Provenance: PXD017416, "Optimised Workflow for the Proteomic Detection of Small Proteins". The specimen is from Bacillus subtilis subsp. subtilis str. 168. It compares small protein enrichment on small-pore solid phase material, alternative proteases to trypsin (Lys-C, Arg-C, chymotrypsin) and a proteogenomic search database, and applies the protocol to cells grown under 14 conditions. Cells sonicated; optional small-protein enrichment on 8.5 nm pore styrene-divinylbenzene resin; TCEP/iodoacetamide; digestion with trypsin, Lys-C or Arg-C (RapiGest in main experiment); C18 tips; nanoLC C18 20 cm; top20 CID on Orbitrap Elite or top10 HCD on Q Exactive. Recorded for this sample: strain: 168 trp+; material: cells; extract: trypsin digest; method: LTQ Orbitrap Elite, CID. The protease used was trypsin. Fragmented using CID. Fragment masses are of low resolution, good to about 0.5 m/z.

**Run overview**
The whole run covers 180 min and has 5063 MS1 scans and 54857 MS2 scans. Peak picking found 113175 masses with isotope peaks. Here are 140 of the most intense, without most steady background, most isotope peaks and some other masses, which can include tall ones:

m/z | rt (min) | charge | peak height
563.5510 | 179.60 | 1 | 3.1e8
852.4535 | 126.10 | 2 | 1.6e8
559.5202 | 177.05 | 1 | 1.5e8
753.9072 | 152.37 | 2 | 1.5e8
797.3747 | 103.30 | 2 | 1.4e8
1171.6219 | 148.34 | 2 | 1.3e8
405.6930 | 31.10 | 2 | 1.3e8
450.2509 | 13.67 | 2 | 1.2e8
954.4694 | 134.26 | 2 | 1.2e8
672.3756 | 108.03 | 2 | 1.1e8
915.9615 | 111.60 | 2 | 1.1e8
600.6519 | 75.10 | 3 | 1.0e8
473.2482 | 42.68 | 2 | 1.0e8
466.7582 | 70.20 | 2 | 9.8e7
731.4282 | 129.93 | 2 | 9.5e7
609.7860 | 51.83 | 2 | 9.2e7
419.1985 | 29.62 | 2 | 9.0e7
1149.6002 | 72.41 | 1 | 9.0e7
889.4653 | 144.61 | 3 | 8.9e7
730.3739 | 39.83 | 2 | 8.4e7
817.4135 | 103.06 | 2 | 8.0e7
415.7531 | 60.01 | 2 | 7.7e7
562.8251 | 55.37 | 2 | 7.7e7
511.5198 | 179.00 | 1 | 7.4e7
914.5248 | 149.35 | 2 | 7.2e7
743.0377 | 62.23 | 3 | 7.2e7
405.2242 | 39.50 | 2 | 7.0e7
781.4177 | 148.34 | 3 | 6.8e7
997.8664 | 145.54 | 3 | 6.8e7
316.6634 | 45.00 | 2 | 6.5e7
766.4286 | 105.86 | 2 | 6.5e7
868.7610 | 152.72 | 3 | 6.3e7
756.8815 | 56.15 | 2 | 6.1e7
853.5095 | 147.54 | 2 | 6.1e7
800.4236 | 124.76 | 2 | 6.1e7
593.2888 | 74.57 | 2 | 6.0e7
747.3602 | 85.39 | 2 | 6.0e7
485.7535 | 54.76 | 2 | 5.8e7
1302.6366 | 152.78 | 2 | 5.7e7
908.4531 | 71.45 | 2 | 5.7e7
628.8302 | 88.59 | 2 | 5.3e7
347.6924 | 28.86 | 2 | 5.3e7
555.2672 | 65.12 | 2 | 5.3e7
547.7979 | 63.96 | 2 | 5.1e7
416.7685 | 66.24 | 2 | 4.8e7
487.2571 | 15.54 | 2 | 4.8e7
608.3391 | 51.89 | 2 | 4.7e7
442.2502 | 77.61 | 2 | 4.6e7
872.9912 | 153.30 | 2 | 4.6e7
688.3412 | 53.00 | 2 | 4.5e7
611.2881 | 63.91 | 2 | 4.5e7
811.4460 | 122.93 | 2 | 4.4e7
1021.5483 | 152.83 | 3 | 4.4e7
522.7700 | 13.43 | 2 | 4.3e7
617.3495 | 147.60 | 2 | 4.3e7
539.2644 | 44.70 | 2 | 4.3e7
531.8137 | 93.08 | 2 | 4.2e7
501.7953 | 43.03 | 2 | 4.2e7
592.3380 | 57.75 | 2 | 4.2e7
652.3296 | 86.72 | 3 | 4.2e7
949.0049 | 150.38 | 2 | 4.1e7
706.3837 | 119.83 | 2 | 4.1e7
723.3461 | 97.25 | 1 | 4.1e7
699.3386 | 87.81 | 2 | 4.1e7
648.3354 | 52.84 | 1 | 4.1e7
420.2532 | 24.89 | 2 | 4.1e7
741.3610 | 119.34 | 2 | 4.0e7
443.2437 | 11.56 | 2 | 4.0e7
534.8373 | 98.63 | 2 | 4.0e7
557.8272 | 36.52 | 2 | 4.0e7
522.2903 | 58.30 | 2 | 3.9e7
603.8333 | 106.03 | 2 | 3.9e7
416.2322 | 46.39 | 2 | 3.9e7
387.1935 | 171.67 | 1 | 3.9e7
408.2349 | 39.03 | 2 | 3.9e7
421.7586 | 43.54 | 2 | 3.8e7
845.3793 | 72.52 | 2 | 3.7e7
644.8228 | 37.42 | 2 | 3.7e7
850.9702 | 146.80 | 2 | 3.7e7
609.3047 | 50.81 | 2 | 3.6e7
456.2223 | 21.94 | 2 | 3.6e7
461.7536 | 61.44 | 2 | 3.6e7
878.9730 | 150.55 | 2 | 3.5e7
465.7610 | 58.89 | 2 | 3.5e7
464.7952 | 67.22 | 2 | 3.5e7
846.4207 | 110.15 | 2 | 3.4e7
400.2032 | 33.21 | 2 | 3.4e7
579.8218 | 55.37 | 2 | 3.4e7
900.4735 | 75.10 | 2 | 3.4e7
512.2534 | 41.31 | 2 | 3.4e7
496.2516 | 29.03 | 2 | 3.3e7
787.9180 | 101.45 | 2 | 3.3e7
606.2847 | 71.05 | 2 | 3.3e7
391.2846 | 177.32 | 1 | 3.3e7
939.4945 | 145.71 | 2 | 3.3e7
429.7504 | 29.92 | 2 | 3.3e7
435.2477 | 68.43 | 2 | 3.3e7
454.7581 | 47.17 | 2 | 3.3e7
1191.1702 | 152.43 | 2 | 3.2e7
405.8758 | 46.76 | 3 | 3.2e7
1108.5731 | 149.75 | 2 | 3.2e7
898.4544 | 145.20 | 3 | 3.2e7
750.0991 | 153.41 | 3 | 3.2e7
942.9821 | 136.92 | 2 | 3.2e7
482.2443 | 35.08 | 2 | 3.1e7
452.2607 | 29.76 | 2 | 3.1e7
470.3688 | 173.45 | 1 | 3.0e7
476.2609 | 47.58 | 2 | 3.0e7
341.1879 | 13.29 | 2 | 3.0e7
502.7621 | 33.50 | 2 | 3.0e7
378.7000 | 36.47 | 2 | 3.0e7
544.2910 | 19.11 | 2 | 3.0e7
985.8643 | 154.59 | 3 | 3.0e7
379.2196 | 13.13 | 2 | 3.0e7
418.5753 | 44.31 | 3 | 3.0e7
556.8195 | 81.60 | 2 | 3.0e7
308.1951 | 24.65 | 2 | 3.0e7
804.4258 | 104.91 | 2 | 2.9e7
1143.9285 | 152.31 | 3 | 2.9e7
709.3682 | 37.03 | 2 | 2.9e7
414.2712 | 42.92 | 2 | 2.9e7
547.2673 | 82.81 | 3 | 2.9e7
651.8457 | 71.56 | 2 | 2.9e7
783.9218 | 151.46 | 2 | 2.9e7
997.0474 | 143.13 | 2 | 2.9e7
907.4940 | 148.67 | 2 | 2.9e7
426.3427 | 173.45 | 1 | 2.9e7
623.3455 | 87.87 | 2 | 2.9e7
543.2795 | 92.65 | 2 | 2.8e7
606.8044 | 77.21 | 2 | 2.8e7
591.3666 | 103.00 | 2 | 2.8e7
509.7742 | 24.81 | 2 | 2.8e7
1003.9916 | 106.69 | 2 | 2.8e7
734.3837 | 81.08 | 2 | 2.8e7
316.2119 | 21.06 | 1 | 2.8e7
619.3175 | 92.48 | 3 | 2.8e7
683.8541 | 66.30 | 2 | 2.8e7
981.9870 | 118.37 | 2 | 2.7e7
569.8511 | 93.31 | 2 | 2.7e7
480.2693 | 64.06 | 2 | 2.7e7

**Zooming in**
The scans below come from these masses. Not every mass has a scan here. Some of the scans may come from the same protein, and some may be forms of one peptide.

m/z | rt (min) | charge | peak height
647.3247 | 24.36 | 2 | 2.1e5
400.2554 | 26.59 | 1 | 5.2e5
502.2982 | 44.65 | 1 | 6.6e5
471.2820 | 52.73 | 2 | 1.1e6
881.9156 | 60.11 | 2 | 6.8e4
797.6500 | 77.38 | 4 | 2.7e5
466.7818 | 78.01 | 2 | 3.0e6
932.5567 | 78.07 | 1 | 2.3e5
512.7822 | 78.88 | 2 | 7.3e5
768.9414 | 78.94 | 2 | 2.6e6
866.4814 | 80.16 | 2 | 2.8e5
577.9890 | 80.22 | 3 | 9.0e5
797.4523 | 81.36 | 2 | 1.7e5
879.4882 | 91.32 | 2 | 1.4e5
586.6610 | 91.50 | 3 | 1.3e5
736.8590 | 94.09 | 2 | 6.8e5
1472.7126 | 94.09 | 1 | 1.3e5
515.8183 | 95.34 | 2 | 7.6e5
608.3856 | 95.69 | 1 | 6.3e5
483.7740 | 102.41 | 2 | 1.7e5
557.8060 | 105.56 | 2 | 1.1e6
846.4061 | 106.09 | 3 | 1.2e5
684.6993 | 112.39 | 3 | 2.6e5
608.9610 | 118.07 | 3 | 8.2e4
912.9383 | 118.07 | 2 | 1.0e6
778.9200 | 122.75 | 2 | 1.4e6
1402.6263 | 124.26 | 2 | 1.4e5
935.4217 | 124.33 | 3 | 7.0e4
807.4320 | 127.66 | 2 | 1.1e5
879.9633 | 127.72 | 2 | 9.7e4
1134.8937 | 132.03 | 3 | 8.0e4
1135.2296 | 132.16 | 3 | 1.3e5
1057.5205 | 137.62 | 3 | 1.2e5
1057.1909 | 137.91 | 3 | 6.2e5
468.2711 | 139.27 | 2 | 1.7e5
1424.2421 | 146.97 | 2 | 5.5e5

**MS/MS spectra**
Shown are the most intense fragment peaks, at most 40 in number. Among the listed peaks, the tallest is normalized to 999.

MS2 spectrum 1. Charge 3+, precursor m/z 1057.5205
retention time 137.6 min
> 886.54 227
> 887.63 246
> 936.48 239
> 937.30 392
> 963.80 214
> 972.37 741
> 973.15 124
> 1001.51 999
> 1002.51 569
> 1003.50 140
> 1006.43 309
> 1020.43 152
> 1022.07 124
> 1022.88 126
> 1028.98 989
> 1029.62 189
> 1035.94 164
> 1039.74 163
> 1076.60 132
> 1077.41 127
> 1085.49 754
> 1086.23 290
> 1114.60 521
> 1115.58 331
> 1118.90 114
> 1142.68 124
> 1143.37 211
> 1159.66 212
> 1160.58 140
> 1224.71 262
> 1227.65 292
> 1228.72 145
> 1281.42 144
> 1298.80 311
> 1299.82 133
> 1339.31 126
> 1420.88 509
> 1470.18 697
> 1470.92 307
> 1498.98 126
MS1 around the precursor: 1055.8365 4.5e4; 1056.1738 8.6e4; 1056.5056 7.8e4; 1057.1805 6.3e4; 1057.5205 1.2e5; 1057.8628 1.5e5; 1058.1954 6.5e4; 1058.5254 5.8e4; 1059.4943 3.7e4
Top hit: HVPAPVDN[Deamidated]AEEPLQFQVALLDYNDYVGR
Probability correct: 0.35
Next best: HVPAPVDNAEEPLQ[Deamidated]FQVALLDYNDYVGR (0.30); HVPAPVDNAEEPLQFQ[Deamidated]VALLDYNDYVGR (0.15)
The peaks do not settle the modification site.
Ions assigned (top candidate):
886.54,y(7)
887.63,b(16)++
937.30,b(17)++
972.37,b(18)++
1001.51,y(8)
1002.51,y(8) M+1
1006.43,y(17)++
1028.98,b(19)++
1076.60,b(20)-H2O++
1085.49,b(20)++
1114.60,y(9)
1115.58,y(9) M+1
1143.37,b(21)++
1224.71,b(22)++
1227.65,y(10)
1228.72,y(10) M+1
1298.80,y(11)
1299.82,y(11) M+1
1339.31,b(24)++
1420.88,b(25)++
1470.18,b(26)++
1498.98,b(27)++

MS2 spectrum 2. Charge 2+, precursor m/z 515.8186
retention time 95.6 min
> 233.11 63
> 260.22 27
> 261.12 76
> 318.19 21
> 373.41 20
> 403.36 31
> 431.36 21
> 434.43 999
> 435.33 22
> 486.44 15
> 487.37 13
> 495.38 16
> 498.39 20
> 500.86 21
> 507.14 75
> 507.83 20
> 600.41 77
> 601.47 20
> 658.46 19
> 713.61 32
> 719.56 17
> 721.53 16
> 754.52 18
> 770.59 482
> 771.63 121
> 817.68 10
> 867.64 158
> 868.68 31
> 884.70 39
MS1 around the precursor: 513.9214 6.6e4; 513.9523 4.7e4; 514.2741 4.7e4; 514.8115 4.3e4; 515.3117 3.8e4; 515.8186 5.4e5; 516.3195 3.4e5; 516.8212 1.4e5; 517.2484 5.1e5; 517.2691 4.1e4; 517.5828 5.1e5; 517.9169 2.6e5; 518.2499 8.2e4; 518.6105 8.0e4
Top hit: YPGLNIILK
Probability correct: 0.99
Next best: nothing close
Ions assigned:
233.11,a(2)
260.22,y(2)
261.12,b(2)
318.19,b(3)
373.41,y(3)
403.36,a(4)
431.36,b(4)
434.43,y(8)++
600.41,y(5)
601.47,y(5) M+1
658.46,b(6)
713.61,y(6)
754.52,b(7)-NH3
770.59,y(7)
771.63,y(7) M+1
867.64,y(8)
868.68,y(8) M+1
884.70,b(8)

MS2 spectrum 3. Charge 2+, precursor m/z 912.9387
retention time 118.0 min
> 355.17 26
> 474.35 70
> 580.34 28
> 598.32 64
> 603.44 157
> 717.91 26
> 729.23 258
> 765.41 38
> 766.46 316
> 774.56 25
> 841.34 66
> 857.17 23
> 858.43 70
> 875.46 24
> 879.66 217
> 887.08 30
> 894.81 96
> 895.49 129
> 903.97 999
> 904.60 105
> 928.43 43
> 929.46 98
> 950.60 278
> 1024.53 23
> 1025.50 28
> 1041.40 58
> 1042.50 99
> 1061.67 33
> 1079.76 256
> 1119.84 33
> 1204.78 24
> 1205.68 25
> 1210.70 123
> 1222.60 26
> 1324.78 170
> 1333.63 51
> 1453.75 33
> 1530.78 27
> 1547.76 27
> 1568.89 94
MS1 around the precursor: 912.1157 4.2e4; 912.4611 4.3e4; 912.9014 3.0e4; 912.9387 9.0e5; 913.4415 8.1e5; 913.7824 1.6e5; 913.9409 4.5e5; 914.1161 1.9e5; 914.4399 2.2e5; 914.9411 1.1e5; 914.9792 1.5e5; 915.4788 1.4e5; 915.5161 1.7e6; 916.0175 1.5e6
Top hit: QQDENMEALYETIIK
Probability correct: 0.99
Next best: nothing close
Ions assigned:
355.17,b(3)-NH3
474.35,y(4)
598.32,b(5)-NH3
603.44,y(5)
729.23,b(6)-NH3
766.46,y(6)
858.43,b(7)-NH3
875.46,b(7)
879.66,y(7)
903.97,parent-H2O++
928.43,b(8)-H2O
929.46,b(8)-NH3
950.60,y(8)
1041.40,b(9)-H2O
1042.50,b(9)-NH3
1061.67,y(9)-H2O
1079.76,y(9)
1205.68,b(10)-NH3
1210.70,y(10)
1222.60,b(10)
1324.78,y(11)
1333.63,b(11)-H2O
1453.75,y(12)
1547.76,b(13)-H2O
1568.89,y(13)

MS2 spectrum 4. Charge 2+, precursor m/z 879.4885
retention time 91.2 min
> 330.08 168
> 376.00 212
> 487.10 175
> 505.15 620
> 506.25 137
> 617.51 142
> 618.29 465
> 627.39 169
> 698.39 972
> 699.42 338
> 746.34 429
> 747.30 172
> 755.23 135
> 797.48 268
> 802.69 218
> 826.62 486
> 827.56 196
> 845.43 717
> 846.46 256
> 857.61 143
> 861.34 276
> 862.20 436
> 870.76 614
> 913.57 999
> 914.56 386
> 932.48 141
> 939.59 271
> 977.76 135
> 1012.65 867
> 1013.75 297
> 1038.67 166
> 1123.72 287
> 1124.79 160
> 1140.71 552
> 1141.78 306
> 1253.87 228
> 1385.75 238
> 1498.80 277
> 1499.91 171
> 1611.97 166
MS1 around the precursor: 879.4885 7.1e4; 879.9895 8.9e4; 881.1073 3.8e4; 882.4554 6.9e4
Top hit: [Delta:H(2)C(2)]-EGYELQVSKPEVIIK
Probability correct: 0.90
Next best: nothing close
Ions assigned:
376.00,b(3)
487.10,b(4)-H2O
505.15,b(4)
506.25,b(4) M+1
618.29,b(5)
627.39,y(11)++
698.39,y(6)
699.42,y(6) M+1
746.34,b(6)
747.30,b(6) M+1
826.62,y(7)
827.56,y(7) M+1
845.43,b(7)
846.46,b(7) M+1
870.76,parent-H2O++
913.57,y(8)
914.56,y(8) M+1
932.48,b(8)
1012.65,y(9)
1013.75,y(9) M+1
1123.72,y(10)-NH3
1124.79,y(10)-NH3 M+1
1140.71,y(10)
1141.78,y(10) M+1
1253.87,y(11)
1385.75,b(12)
1498.80,b(13)
1499.91,b(13) M+1
1611.97,b(14)

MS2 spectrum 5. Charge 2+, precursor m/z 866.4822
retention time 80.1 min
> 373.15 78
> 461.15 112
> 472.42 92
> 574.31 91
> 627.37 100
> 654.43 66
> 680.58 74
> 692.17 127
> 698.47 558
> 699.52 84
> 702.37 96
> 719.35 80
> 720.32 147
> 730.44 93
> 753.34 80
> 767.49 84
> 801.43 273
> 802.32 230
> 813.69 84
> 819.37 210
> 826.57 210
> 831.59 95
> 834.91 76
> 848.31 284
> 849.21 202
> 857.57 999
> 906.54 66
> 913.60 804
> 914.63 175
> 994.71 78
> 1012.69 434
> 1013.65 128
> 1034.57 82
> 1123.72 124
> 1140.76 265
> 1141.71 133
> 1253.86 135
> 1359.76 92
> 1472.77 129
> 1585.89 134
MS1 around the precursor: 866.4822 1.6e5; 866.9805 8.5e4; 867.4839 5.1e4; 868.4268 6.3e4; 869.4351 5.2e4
Relative to scan 4, the neutral mass is about 26.01 Da lighter. The peaks in common include scan 4's y(6), y(7), y(8), y(9), y(10), y(11) and y(11)++. Shifted by that mass: that scan's b(6) to 720.32, b(7) to 819.37, b(8) to 906.54, b(12) to 1359.76, b(13) to 1472.77.
Top hit: EGYELQVSKPEVIIK
Probability correct: 0.99
Next best: nothing close
Ions assigned:
373.15,y(3)
461.15,b(4)-H2O
472.42,y(4)
574.31,b(5)-H2O
627.37,y(11)++
692.17,y(12)++
698.47,y(6)
699.52,y(6) M+1
702.37,b(6)-H2O
720.32,b(6)
801.43,b(7)-H2O
819.37,b(7)
826.57,y(7)
857.57,parent-H2O++
906.54,b(8)
913.60,y(8)
914.63,y(8) M+1
994.71,y(9)-H2O
1012.69,y(9)
1013.65,y(9) M+1
1034.57,b(9)
1123.72,y(10)-NH3
1140.76,y(10)
1141.71,y(10) M+1
1253.86,y(11)
1359.76,b(12)
1472.77,b(13)
1585.89,b(14)

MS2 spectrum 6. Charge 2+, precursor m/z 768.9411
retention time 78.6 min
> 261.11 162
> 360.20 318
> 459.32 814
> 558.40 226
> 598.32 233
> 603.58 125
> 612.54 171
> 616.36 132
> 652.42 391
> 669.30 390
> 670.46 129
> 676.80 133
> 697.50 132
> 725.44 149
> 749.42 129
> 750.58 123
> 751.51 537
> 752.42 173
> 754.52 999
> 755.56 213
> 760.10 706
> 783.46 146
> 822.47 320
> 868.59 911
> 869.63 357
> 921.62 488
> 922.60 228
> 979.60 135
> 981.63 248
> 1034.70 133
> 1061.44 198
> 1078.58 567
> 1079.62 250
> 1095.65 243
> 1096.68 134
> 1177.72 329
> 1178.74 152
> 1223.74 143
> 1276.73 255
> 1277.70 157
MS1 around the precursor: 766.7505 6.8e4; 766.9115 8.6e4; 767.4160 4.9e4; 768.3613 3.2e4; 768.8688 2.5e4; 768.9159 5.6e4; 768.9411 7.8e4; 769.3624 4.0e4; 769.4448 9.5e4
Top hit: ALEQNLNPVVVVNK
Probability correct: 0.99
Next best: nothing close
Ions assigned:
261.11,y(2)
360.20,y(3)
459.32,y(4)
558.40,y(5)
612.54,y(11)++
652.42,b(6)-NH3
669.30,b(6)
670.46,b(6) M+1
676.80,y(12)++
754.52,y(7)
755.56,y(7) M+1
760.10,parent-H2O++
783.46,b(7)
868.59,y(8)
869.63,y(8) M+1
979.60,b(9)
981.63,y(9)
1078.58,b(10)
1079.62,b(10) M+1
1095.65,y(10)
1096.68,y(10) M+1
1177.72,b(11)
1178.74,b(11) M+1
1223.74,y(11)
1276.73,b(12)
1277.70,b(12) M+1

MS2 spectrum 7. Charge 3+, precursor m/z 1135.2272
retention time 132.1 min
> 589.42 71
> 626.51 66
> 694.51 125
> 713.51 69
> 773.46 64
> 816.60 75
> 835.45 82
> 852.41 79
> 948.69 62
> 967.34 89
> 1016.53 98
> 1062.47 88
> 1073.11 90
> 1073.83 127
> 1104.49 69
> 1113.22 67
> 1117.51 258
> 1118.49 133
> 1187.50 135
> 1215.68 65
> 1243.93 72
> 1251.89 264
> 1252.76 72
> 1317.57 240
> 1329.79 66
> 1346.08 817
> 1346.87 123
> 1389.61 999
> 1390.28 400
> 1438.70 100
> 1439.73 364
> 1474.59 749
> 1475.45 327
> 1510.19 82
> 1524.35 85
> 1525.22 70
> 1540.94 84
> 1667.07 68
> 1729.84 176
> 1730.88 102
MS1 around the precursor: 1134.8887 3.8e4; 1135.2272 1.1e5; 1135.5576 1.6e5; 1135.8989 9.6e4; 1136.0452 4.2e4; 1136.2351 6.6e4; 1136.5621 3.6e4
Top hit: AGDLVAVSGMEDINVGETVC[Carbamidomethyl]PVDHQ[Deamidated]DPLPVLR
Probability correct: 0.50
Next best: AGDLVAVSGMEDIN[Deamidated]VGETVC[Carbamidomethyl]PVDHQDPLPVLR (0.20)
The peaks do not settle the modification site.
Ions assigned (top candidate):
626.51,b(7)
694.51,y(6)
713.51,b(8)
835.45,y(22)+++
967.34,y(17)++
1016.53,y(18)++
1073.83,y(19)++
1117.51,a(12)
1187.50,y(21)++
1251.89,y(22)++
1317.57,y(23)++
1346.08,y(24)++
1389.61,y(25)++
1474.59,y(27)++
1524.35,y(28)++
1667.07,y(31)++
1729.84,y(15)-NH3
1730.88,y(15)-NH3 M+1

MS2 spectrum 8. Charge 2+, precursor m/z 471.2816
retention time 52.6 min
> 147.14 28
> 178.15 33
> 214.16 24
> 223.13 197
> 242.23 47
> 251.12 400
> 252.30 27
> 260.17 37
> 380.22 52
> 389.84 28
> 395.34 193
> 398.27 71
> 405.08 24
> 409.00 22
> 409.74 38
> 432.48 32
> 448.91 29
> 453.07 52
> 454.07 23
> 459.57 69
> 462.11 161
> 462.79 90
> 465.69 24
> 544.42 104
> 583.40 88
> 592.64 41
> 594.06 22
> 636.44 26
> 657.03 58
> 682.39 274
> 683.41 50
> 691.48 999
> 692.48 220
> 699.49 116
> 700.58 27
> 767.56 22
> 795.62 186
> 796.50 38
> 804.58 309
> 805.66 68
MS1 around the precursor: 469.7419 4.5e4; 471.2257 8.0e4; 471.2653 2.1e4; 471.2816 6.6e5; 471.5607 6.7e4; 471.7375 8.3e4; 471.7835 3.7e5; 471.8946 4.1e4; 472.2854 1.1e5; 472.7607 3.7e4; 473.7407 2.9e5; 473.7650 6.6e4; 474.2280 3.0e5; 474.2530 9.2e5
Top hit: HLFANVIK
Probability correct: 0.99
Next best: nothing close
Ions assigned:
147.14,y(1)
223.13,a(2)
242.23,y(2)-H2O
251.12,b(2)
260.17,y(2)
380.22,b(3)-H2O
398.27,b(3)
462.11,parent-H2O++
544.42,y(5)
583.40,b(5)
682.39,b(6)
683.41,b(6) M+1
691.48,y(6)
692.48,y(6) M+1
767.56,a(7)
795.62,b(7)
796.50,b(7) M+1
804.58,y(7)
805.66,y(7) M+1

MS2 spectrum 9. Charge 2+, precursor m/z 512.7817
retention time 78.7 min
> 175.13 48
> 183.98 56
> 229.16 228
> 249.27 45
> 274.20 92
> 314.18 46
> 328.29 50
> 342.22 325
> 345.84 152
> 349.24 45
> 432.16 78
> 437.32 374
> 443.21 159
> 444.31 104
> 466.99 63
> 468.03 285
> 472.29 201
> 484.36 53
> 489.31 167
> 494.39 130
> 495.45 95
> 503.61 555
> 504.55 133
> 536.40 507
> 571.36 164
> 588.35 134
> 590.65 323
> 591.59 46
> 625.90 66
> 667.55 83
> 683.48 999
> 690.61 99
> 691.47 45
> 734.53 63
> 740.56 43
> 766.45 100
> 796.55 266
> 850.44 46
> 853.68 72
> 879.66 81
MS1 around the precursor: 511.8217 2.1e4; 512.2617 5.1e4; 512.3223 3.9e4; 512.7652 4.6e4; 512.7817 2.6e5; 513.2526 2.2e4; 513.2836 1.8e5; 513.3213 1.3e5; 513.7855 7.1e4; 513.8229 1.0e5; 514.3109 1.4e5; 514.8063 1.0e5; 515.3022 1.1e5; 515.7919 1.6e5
Top hit: [Carbamidomethyl]-GNLFVYVR
Probability correct: 0.60
Next best: nothing close
Ions assigned:
175.13,y(1)
229.16,b(2)
274.20,y(2)
314.18,a(3)
342.22,b(3)
437.32,y(3)
472.29,b(4)-NH3
489.31,b(4)
503.61,parent-H2O++
536.40,y(4)
571.36,b(5)-NH3
588.35,b(5)
683.48,y(5)
734.53,b(6)-NH3
796.55,y(6)
850.44,b(7)

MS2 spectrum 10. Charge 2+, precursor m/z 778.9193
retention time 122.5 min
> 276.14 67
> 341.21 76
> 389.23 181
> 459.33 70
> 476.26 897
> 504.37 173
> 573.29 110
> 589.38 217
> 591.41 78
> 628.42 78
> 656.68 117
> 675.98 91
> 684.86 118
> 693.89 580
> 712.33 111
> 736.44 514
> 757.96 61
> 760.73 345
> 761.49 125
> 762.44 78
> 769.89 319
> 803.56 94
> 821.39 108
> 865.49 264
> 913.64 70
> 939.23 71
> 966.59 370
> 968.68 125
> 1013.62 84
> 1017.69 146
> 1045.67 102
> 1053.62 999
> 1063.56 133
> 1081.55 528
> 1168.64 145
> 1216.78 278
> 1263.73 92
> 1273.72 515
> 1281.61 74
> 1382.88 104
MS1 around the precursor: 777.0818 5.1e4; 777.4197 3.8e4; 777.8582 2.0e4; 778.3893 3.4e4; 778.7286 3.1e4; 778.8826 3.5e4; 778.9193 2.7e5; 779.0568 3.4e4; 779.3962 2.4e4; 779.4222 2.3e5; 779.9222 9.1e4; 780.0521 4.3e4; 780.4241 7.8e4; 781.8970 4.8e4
Top hit: GLIGYSTEFLSLTR
Probability correct: 0.99
Next best: nothing close
Ions assigned:
276.14,y(2)
341.21,b(4)
389.23,y(3)
459.33,y(4)-NH3
476.26,y(4)
504.37,b(5)
573.29,b(6)-H2O
589.38,y(5)
591.41,b(6)
628.42,y(11)-H2O++
684.86,y(12)-H2O++
693.89,y(12)++
736.44,y(6)
769.89,parent-H2O++
803.56,b(8)-H2O
821.39,b(8)
865.49,y(7)
966.59,y(8)
968.68,b(9)
1053.62,y(9)
1063.56,b(10)-H2O
1081.55,b(10)
1168.64,b(11)
1216.78,y(10)
1263.73,b(12)-H2O
1273.72,y(11)
1281.61,b(12)
1382.88,b(13)

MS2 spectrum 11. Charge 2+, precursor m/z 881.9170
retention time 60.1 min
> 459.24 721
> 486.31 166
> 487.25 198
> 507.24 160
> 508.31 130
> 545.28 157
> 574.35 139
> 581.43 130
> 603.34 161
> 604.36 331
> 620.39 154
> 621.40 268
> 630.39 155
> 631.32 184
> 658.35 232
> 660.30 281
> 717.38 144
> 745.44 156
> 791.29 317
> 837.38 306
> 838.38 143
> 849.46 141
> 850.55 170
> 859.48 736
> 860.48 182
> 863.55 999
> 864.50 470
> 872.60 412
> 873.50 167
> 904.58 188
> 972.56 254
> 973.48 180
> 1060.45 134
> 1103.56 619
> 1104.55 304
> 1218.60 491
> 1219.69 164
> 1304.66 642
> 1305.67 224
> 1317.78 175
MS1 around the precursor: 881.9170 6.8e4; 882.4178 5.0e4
Top hit: KGEMVDMINNGNGEVR
Probability correct: 0.99
Next best: nothing close
Ions assigned:
545.28,b(5)
574.35,y(5)
631.32,y(6)
660.30,b(6)
745.44,y(7)
791.29,b(7)
859.48,y(8)
860.48,y(8) M+1
872.60,parent-H2O++
904.58,b(8)
972.56,y(9)
973.48,y(9) M+1
1103.56,y(10)
1104.55,y(10) M+1
1218.60,y(11)
1219.69,y(11) M+1
1317.78,y(12)

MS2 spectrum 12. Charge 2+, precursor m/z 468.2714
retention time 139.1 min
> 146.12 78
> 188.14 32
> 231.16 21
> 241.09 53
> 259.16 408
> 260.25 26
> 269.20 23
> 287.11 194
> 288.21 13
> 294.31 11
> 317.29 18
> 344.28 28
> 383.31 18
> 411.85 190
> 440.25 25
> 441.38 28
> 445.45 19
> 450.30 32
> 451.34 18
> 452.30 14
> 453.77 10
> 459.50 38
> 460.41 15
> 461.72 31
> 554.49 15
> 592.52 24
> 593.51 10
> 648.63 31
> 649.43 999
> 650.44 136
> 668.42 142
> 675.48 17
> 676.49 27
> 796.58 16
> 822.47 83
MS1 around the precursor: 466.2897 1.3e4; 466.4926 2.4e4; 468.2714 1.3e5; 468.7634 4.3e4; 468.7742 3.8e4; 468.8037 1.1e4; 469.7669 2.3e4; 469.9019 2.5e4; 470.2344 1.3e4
Top hit: [Delta:H(2)C(2)]-IFGFQGLK
Probability correct: 0.30
Next best: nothing close
Ions assigned:
259.16,a(2)
260.25,y(2)
269.20,b(2)-H2O
287.11,b(2)
317.29,y(3)
344.28,b(3)
459.50,parent-H2O++
592.52,y(5)
593.51,y(5) M+1
649.43,y(6)
650.44,y(6) M+1
676.49,b(6)

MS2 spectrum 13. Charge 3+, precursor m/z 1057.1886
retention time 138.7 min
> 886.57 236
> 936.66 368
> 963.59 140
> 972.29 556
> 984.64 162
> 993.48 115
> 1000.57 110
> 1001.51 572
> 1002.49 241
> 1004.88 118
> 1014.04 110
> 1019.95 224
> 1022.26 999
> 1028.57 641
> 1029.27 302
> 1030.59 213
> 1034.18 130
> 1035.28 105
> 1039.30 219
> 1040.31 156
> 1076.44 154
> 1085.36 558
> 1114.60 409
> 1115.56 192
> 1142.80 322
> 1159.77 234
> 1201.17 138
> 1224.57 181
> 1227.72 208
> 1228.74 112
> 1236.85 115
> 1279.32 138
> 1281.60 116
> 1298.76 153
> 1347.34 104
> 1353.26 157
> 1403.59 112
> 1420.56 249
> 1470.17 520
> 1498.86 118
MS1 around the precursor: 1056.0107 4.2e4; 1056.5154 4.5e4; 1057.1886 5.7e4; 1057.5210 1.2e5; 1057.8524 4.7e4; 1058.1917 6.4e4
Top hit: HVPAPVDNAEEPLQFQVALLDYNDYVGR
Probability correct: 0.90
Next best: nothing close
Ions assigned:
886.57,y(7)
936.66,b(17)++
972.29,b(18)++
1001.51,y(8)
1002.49,y(8) M+1
1028.57,b(19)++
1030.59,b(10)
1085.36,b(20)++
1114.60,y(9)
1115.56,y(9) M+1
1142.80,b(21)++
1159.77,b(11)
1224.57,b(22)++
1227.72,y(10)
1298.76,y(11)
1420.56,b(25)++
1470.17,b(26)++

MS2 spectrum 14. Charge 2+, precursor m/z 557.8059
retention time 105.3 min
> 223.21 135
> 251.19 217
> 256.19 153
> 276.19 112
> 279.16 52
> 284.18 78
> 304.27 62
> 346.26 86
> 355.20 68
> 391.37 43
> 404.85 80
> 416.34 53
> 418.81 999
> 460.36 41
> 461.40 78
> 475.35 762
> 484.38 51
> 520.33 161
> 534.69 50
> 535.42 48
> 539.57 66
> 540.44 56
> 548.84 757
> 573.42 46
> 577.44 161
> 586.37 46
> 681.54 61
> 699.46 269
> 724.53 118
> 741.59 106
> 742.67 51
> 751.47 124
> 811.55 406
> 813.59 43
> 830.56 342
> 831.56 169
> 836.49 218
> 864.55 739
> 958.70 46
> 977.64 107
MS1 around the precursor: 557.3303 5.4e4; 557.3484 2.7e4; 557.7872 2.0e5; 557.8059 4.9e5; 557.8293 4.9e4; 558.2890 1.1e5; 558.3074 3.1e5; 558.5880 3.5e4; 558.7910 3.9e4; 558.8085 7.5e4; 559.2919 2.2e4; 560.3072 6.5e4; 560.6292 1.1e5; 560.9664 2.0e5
Top hit: HILTSFHLF
Probability correct: 0.99
Next best: nothing close
Ions assigned:
223.21,a(2)
251.19,b(2)
279.16,y(2)
346.26,b(3)-H2O
416.34,y(3)
418.81,b(7)++
475.35,b(8)++
548.84,parent-H2O++
681.54,b(6)-H2O
699.46,b(6)
751.47,y(6)
836.49,b(7)
864.55,y(7)
977.64,y(8)

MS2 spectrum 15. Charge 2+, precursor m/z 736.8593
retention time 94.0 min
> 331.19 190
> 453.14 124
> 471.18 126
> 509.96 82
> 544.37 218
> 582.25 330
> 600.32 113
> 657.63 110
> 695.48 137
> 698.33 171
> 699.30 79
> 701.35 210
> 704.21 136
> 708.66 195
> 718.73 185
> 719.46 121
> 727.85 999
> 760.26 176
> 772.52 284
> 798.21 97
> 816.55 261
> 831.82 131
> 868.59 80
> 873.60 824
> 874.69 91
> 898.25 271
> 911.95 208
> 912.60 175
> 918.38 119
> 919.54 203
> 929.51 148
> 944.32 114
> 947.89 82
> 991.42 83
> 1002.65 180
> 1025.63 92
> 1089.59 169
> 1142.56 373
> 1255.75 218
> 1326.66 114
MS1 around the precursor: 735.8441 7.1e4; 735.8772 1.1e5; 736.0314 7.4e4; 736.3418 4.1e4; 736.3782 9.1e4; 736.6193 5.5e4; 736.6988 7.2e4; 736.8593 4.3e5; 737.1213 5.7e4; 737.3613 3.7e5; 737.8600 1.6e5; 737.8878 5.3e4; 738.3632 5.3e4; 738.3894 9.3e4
Top hit: [Gln->pyro-Glu]-QEETETDLNVLAK
Probability correct: 0.99
Next best: nothing close
Ions assigned:
331.19,y(3)
453.14,b(4)-H2O
471.18,b(4)
544.37,y(5)
582.25,b(5)-H2O
600.32,b(5)
657.63,y(6)
701.35,b(6)
727.85,parent-H2O++
772.52,y(7)
798.21,b(7)-H2O
816.55,b(7)
873.60,y(8)
874.69,y(8) M+1
929.51,b(8)
1002.65,y(9)
1025.63,b(9)-H2O
1142.56,b(10)
1255.75,b(11)
1326.66,b(12)

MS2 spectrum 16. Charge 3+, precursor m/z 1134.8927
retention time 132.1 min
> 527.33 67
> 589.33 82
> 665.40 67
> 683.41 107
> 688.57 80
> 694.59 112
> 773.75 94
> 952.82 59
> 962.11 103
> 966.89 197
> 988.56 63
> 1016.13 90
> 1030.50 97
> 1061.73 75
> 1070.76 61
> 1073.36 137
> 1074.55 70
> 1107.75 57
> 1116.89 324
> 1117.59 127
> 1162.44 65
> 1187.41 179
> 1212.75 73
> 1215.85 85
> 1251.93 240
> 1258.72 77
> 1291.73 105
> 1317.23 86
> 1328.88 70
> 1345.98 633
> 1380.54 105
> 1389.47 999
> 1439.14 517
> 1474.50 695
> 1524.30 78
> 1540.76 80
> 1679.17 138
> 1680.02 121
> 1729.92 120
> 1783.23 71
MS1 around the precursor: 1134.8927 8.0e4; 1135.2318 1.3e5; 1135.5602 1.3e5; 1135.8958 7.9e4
Top hit: AGDLVAVSGMEDINVGETVC[Carbamidomethyl]PVDHQDPLPVLR
Probability correct: 0.90
Next best: nothing close
Ions assigned:
527.33,b(6)
694.59,y(6)
773.75,y(13)++
966.89,y(17)++
1016.13,y(18)++
1030.50,b(11)
1073.36,y(19)++
1107.75,b(22)++
1117.59,a(12)
1187.41,y(21)++
1251.93,y(22)++
1258.72,b(13)
1317.23,y(23)++
1345.98,y(24)++
1380.54,y(25)-H2O++ or y(25)-NH3++
1389.47,y(25)++
1439.14,y(26)++
1474.50,y(27)++

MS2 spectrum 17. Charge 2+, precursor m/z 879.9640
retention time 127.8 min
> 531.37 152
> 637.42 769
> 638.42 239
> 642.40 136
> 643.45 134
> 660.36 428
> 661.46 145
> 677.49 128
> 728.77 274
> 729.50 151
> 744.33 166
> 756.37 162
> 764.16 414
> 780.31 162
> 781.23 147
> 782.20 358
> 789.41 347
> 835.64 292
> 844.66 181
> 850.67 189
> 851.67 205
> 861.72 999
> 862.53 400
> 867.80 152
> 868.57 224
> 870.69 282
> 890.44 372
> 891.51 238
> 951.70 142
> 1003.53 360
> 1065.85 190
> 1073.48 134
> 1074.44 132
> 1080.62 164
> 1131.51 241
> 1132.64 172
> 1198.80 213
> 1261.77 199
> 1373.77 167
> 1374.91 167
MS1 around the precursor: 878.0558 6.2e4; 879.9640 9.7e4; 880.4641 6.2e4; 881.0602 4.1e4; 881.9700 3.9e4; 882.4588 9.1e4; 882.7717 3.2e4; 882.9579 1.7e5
Top hit: TVAILEQLTEEQLDR selected as M+1
Probability correct: 0.65
Next best: TVAILEQ[Deamidated]LTEEQLDR (0.20)
Ions assigned (top candidate):
531.37,y(4)
642.40,y(5)-H2O
660.36,y(5)
661.46,y(5) M+1
789.41,y(6)
868.57,b(8)
870.69,parent-H2O++
890.44,y(7)
891.51,y(7) M+1
1003.53,y(8)
1080.62,b(10)-H2O
1131.51,y(9)
1132.64,y(9) M+1
1373.77,y(11)
1374.91,y(11) M+1

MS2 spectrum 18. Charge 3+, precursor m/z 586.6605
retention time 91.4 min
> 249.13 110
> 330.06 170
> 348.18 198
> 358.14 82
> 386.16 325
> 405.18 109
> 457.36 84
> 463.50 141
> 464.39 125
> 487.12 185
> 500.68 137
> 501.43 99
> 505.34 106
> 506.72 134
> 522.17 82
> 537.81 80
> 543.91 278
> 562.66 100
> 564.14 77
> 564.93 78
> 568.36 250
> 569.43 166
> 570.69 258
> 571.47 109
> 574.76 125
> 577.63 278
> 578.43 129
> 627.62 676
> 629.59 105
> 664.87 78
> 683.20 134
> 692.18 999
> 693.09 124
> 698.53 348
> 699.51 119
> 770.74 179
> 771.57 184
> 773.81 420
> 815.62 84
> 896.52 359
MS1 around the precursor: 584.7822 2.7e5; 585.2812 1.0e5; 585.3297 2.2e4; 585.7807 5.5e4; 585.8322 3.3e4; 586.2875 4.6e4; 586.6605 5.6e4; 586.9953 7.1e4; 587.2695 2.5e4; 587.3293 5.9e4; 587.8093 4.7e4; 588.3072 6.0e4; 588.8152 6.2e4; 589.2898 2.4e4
Same neutral mass as scan 4, at another charge and at about the same time. Shared peaks include scan 4's b(4), y(6) and y(11)++.
Top hit: [Delta:H(2)C(2)]-EGYELQVSKPEVIIK
Probability correct: 0.60
Next best: nothing close
Ions assigned:
348.18,a(3)
358.14,b(3)-H2O
457.36,y(8)++
487.12,b(4)-H2O
505.34,b(4)
506.72,y(9)++
627.62,y(11)++
692.18,y(12)++
698.53,y(6)
699.51,y(6) M+1
773.81,y(13)++

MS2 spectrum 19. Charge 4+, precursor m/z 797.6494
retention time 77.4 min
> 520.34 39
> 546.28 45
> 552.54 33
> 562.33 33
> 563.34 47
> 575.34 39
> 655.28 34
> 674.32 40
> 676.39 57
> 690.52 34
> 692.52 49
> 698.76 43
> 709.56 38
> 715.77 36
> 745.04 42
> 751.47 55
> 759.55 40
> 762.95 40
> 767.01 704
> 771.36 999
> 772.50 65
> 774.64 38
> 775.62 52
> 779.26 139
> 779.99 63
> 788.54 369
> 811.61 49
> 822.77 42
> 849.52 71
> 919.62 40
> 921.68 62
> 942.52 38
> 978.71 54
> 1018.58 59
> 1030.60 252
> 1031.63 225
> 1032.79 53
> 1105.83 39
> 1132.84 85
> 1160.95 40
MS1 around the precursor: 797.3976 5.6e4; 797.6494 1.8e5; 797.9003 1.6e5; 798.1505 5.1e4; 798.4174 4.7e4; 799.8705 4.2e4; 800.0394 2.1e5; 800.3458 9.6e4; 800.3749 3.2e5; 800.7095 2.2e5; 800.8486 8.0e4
Top hit: unknown

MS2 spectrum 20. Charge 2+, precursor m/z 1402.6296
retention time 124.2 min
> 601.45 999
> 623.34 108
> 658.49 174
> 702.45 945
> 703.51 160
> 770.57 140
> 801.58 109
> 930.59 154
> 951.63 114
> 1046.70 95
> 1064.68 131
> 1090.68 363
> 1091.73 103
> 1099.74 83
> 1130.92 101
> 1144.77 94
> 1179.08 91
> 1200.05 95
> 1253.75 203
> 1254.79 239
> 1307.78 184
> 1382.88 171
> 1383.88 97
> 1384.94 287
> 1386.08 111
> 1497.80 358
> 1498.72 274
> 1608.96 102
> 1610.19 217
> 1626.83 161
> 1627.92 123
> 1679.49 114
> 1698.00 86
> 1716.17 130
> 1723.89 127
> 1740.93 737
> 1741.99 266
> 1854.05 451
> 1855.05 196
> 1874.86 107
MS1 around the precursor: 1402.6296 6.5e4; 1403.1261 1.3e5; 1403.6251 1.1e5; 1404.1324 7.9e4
Top hit: SLEESLEYLNEDEYC[Carbamidomethyl]EVTPESIR
Probability correct: 0.99
Next best: nothing close
Ions assigned:
601.45,y(5)
702.45,y(6)
703.51,y(6) M+1
770.57,b(7)-H2O
801.58,y(7)
930.59,y(8)
951.63,b(8)
1046.70,b(9)-H2O
1064.68,b(9)
1090.68,y(9)
1091.73,y(9) M+1
1253.75,y(10)
1307.78,b(11)
1382.88,y(11)
1383.88,y(11) M+1
1497.80,y(12)
1498.72,y(12) M+1
1626.83,y(13)
1627.92,y(13) M+1
1723.89,y(14)-NH3
1740.93,y(14)
1741.99,y(14) M+1
1854.05,y(15)
1855.05,y(15) M+1
1874.86,b(15)

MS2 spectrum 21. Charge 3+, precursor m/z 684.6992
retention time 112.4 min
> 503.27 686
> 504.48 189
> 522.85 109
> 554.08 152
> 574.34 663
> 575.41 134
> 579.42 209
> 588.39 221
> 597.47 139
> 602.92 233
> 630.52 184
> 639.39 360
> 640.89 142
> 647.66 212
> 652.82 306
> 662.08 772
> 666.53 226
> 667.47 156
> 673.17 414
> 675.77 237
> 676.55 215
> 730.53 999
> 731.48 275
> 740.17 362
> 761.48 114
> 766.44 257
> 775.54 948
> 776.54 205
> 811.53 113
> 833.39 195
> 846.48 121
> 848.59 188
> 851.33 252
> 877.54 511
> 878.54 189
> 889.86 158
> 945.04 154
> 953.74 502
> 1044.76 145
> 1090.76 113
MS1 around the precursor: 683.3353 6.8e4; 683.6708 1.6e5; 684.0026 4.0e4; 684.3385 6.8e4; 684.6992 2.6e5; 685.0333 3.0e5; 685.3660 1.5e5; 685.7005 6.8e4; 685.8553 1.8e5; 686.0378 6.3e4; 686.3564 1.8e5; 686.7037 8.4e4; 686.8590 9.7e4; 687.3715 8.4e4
Top hit: KIFSEGLPATMFGVADIQK
Probability correct: 0.99
Next best: nothing close
Ions assigned:
503.27,y(4)
522.85,b(10)++
574.34,y(5)
575.41,y(5) M+1
579.42,b(11)-H2O++
588.39,b(11)++ or b(5)-NH3
639.39,y(12)++
652.82,b(12)-H2O++
662.08,b(12)++
673.17,y(6)
730.53,y(7)
731.48,y(7) M+1
740.17,b(14)++
766.44,b(15)-H2O++
775.54,b(7) or b(15)++
833.39,b(16)++
877.54,y(8)
878.54,y(8) M+1
889.86,b(17)++
953.74,b(18)++
1044.76,b(10)

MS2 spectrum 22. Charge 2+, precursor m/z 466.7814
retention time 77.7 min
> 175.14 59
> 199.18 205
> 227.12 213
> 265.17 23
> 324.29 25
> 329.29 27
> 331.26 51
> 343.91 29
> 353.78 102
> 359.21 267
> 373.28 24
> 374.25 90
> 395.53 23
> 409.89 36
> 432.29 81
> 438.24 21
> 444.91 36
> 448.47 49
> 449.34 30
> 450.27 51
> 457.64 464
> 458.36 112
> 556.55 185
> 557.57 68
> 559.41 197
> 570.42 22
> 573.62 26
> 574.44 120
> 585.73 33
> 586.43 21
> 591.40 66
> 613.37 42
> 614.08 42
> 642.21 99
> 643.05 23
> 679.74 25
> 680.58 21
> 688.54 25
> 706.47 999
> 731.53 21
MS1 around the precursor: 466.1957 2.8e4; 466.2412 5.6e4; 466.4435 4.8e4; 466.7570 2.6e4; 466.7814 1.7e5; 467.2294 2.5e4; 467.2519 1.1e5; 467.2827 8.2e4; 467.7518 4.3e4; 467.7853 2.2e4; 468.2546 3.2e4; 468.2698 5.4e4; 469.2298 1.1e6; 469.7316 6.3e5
Top hit: LIFTVPSR
Probability correct: 0.95
Next best: nothing close
Ions assigned:
175.14,y(1)
199.18,a(2)
227.12,b(2)
353.78,y(6)++
359.21,y(3)
374.25,b(3)
457.64,parent-H2O++
458.36,y(4)
559.41,y(5)
574.44,b(5)
706.47,y(6)

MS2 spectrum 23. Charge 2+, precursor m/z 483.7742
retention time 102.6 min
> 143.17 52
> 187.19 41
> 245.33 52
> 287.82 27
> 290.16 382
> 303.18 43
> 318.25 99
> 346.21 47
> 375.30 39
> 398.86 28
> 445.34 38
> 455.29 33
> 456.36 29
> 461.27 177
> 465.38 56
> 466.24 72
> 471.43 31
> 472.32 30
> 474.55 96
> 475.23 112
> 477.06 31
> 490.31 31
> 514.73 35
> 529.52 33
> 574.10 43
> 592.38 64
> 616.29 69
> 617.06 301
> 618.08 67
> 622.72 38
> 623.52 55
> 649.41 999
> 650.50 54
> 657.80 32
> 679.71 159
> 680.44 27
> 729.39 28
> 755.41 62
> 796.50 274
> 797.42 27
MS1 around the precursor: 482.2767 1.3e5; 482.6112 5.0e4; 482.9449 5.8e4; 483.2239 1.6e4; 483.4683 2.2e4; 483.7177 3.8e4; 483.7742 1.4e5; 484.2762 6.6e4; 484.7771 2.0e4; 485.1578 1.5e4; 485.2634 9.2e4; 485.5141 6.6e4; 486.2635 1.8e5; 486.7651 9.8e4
Top hit: [Carbamidomethyl]-IFGFQGLK
Probability correct: 0.85
Next best: nothing close
Ions assigned:
143.17,a(1)
290.16,a(2)
318.25,b(2)
375.30,b(3)
398.86,y(7)++
445.34,y(4)
474.55,parent-H2O++
592.38,y(5)
649.41,y(6)
796.50,y(7)
797.42,y(7) M+1

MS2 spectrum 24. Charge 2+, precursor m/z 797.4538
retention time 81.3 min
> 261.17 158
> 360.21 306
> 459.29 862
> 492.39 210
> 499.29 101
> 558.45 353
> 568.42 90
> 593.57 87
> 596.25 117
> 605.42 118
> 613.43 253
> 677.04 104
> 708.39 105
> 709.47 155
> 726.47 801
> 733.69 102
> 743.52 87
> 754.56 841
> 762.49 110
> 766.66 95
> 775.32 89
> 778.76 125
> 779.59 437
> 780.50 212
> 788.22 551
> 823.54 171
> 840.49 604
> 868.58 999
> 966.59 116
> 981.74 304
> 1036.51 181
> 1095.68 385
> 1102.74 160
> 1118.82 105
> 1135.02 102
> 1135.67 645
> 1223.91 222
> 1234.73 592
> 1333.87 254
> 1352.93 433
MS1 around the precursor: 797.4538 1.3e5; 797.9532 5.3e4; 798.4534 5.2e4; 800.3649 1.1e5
Against scan 6, the neutral mass is about 57.03 Da heavier. The peaks in common include that scan's y(4), y(5), y(7), y(8), y(9), y(10), y(11) and y(12)++. Shifted by that mass: scan 6's b(6) to 726.47, b(7) to 840.49, b(9) to 1036.51, b(10) to 1135.67, b(11) to 1234.73.
Top hit: [Carbamidomethyl]-ALEQNLNPVVVVNK
Probability correct: 0.60
Next best: nothing close
Ions assigned:
261.17,y(2)
360.21,y(3)
459.29,y(4)
499.29,b(4)
558.45,y(5)
596.25,b(5)-NH3
613.43,b(5)
677.04,y(12)++
708.39,b(6)-H2O
709.47,b(6)-NH3
726.47,b(6)
733.69,y(13)++
754.56,y(7)
788.22,parent-H2O++
823.54,b(7)-NH3
840.49,b(7)
868.58,y(8)
981.74,y(9)
1036.51,b(9)
1095.68,y(10)
1135.67,b(10)
1223.91,y(11)
1234.73,b(11)
1333.87,b(12)
1352.93,y(12)

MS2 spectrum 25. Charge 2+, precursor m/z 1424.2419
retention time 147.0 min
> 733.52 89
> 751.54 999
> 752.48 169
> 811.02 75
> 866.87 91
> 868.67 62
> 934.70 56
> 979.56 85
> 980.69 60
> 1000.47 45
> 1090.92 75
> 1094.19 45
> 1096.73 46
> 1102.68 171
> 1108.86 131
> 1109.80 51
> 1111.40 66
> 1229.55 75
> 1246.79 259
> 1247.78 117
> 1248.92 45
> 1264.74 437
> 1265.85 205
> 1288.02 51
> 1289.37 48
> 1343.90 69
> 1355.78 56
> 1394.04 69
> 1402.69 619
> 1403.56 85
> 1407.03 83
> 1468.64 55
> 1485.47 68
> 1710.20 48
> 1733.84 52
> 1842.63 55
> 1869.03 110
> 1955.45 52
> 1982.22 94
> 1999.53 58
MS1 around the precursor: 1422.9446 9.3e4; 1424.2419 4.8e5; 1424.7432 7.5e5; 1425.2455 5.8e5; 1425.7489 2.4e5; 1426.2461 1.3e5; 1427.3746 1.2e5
Top hit: TVAILEQLTEEQLDREIDLTSAFGR
Probability correct: 0.90
Next best: nothing close
Ions assigned:
733.52,y(7)-H2O
751.54,y(7)
752.48,y(7) M+1
811.02,y(14)++
866.87,y(15)-H2O++ or y(8)
868.67,b(8)
979.56,y(9)
980.69,y(9) M+1
1108.86,y(10)
1109.80,y(10) M+1
1111.40,y(19)++
1246.79,y(11)-H2O
1264.74,y(11)
1265.85,y(11) M+1
1355.78,b(12)
1869.03,b(16)
1982.22,b(17)

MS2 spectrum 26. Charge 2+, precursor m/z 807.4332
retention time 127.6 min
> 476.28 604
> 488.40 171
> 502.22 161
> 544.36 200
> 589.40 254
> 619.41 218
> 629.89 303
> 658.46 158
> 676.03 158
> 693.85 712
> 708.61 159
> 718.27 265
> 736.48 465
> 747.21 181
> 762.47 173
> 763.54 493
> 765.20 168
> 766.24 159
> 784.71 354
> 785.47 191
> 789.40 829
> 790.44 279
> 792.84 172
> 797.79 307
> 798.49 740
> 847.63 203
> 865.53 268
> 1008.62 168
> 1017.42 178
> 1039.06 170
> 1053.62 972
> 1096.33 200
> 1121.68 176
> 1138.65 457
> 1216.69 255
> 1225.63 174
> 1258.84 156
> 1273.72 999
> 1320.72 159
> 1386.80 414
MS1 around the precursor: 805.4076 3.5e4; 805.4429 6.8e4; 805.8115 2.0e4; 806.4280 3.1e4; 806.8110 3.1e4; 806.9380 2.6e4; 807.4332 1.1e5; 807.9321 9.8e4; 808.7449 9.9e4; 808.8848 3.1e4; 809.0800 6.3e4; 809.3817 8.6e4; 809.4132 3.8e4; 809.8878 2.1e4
Relative to scan 10, the neutral mass is about 57.03 Da heavier. Recurring here: that scan's y(4), y(5), y(6), y(7), y(9), y(10), y(11) and y(12)++. Moved by the same mass: that scan's b(10) to 1138.65, b(11) to 1225.63.
Top hit: [Carbamidomethyl]-GLIGYSTEFLSLTR
Probability correct: 0.50
Next best: nothing close
Ions assigned:
476.28,y(4)
544.36,b(5)-NH3
589.40,y(5)
693.85,y(12)++
736.48,y(6)
798.49,parent-H2O++
865.53,y(7)
1053.62,y(9)
1138.65,b(10)
1216.69,y(10)
1225.63,b(11)
1273.72,y(11)
1320.72,b(12)-H2O
1386.80,y(12)

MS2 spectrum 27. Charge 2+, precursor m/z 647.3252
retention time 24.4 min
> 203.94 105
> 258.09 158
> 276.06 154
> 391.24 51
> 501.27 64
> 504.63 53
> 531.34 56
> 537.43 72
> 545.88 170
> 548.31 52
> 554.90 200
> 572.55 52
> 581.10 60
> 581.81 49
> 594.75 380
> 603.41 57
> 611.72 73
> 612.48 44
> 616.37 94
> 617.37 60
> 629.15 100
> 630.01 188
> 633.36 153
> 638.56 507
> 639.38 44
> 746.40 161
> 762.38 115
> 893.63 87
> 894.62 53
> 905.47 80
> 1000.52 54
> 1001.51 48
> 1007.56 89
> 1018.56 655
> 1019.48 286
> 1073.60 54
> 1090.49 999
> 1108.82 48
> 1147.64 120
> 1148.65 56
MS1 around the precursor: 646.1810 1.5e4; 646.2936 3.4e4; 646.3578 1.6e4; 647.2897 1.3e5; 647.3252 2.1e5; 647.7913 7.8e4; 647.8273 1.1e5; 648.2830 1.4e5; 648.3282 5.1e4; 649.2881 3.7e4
Top hit: ANTNFLNKDEK
Probability correct: 0.99
Next best: nothing close
Ions assigned:
258.09,y(2)-H2O
276.06,y(2)
391.24,y(3)
501.27,y(4)-H2O
531.34,b(5)-NH3
545.88,y(9)-H2O++
548.31,b(5)
554.90,y(9)++
616.37,y(5)-NH3
633.36,y(5)
638.56,parent-H2O++
746.40,y(6)
893.63,y(7)
894.62,y(7) M+1
1000.52,b(9)-H2O
1007.56,y(8)
1018.56,b(9)
1019.48,b(9) M+1
1147.64,b(10)
1148.65,b(10) M+1

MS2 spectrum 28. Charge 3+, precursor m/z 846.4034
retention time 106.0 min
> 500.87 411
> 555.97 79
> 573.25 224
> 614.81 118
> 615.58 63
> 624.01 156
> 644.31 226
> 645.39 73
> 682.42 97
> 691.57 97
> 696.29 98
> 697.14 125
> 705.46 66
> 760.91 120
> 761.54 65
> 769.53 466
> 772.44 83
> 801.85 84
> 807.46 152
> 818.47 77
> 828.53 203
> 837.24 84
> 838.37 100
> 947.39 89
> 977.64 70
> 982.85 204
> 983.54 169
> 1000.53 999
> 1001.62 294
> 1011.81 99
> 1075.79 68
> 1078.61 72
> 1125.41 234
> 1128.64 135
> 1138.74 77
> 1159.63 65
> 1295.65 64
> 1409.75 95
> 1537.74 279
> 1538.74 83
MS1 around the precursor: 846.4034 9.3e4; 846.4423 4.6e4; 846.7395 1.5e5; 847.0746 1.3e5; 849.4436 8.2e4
Top hit: [Carbamidomethyl]-GFGILNHTFDSYQPMQAGQVGGR
Probability correct: 0.25
Next best: GFGILNH[Carbamidomethyl]TFDSYQPMQAGQVGGR (0.20); GFGILNHTFD[Carbamidomethyl]SYQPMQAGQVGGR (0.05)
The peaks do not settle the modification site.
Ions assigned (top candidate):
500.87,y(10)++
555.97,y(11)-H2O++
573.25,y(6)
614.81,b(11)-H2O++
624.01,b(11)++
644.31,y(7)
645.39,y(7) M+1
696.29,b(12)-H2O++
705.46,b(12)++
769.53,b(13)++
772.44,y(8)
947.39,b(16)++
982.85,b(17)++
1000.53,y(10)
1001.62,y(10) M+1
1011.81,b(18)++
1075.79,b(19)++
1125.41,b(20)++
1128.64,y(11)
1138.74,y(21)++
1159.63,b(10)
1409.75,b(12)
1537.74,b(13)
1538.74,b(13) M+1

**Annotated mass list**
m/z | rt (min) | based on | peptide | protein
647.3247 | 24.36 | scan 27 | ANTNFLNKDEK | cysH
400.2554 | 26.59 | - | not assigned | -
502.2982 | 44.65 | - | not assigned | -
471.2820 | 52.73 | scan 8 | HLFANVIK | yjoA
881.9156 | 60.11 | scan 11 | KGEMVDMINNGNGEVR | bipA (or a close relative)
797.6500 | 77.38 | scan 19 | not assigned | -
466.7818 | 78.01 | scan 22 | LIFTVPSR | bipA
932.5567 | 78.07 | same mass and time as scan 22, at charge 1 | LIFTVPSR | bipA
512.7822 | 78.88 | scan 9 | [Carbamidomethyl]-GNLFVYVR (uncertain) | yjoA, if the peptide is right
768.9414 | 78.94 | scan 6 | ALEQNLNPVVVVNK | bipA
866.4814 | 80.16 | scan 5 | EGYELQVSKPEVIIK | bipA
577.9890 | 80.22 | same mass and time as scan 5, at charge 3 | EGYELQVSKPEVIIK | bipA
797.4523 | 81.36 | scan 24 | [Carbamidomethyl]-ALEQNLNPVVVVNK (uncertain) | bipA, if the peptide is right
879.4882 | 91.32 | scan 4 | [Delta:H(2)C(2)]-EGYELQVSKPEVIIK | bipA
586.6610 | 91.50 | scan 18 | [Delta:H(2)C(2)]-EGYELQVSKPEVIIK (uncertain) | bipA, if the peptide is right
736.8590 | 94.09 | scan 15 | [Gln->pyro-Glu]-QEETETDLNVLAK | yjoA
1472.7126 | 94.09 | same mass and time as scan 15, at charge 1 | [Gln->pyro-Glu]-QEETETDLNVLAK | yjoA
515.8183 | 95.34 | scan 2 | YPGLNIILK | cysH
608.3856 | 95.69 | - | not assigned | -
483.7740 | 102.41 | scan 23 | [Carbamidomethyl]-IFGFQGLK | bipA
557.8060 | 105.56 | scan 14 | HILTSFHLF | yjoA
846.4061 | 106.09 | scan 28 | [Carbamidomethyl]-GFGILNHTFDSYQPMQAGQVGGR (only a guess) | bipA, if the peptide is right
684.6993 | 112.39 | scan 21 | KIFSEGLPATMFGVADIQK | yurT
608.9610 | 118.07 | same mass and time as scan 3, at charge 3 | QQDENMEALYETIIK | bipA
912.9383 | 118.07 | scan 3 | QQDENMEALYETIIK | bipA
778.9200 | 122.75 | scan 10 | GLIGYSTEFLSLTR | bipA
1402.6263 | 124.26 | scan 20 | SLEESLEYLNEDEYC[Carbamidomethyl]EVTPESIR | bipA
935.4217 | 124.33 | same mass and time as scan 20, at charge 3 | SLEESLEYLNEDEYC[Carbamidomethyl]EVTPESIR | bipA
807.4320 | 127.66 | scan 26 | [Carbamidomethyl]-GLIGYSTEFLSLTR (uncertain) | bipA, if the peptide is right
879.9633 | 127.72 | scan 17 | TVAILEQLTEEQLDR selected as M+1 (modification uncertain) | yjoA
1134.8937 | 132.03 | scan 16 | AGDLVAVSGMEDINVGETVC[Carbamidomethyl]PVDHQDPLPVLR | bipA
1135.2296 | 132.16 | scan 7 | AGDLVAVSGMEDINVGETVC[Carbamidomethyl]PVDHQ[Deamidated]DPLPVLR (uncertain) | bipA, if the peptide is right
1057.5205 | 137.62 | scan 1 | HVPAPVDN[Deamidated]AEEPLQFQVALLDYNDYVGR (site uncertain) | bipA
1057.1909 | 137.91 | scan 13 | HVPAPVDNAEEPLQFQVALLDYNDYVGR | bipA
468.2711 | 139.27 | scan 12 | [Delta:H(2)C(2)]-IFGFQGLK (only a guess) | bipA, if the peptide is right
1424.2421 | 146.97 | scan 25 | TVAILEQLTEEQLDREIDLTSAFGR | yjoA

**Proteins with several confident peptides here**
- Scans 1, 3, 4, 5, 6, 10, 11, 13, 16, 20, 22 and 23: 10 peptides of Large ribosomal subunit assembly factor BipA (bipA, O07631). These scans cover residues 118-131, 180-222, 256-263, 272-303, 378-392, 425-462 and 566-588 of its 612 residues. 1 of the peptides could also come from a close relative. Scans 7, 12, 18, 24, 26 and 28 may belong here too.
- Scans 2 and 27: 2 peptides of Adenosine 5'-phosphosulfate reductase 1 (cysH, P94498). These scans cover residues 87-95 and 152-162 of its 233 residues.
- Scans 8, 14, 15, 17 and 25: 5 peptides of Uncharacterized protein YjoA (yjoA, O34334). These scans cover residues 47-60, 71-83 and 89-113 of its 154 residues. Scan 9 may belong here too.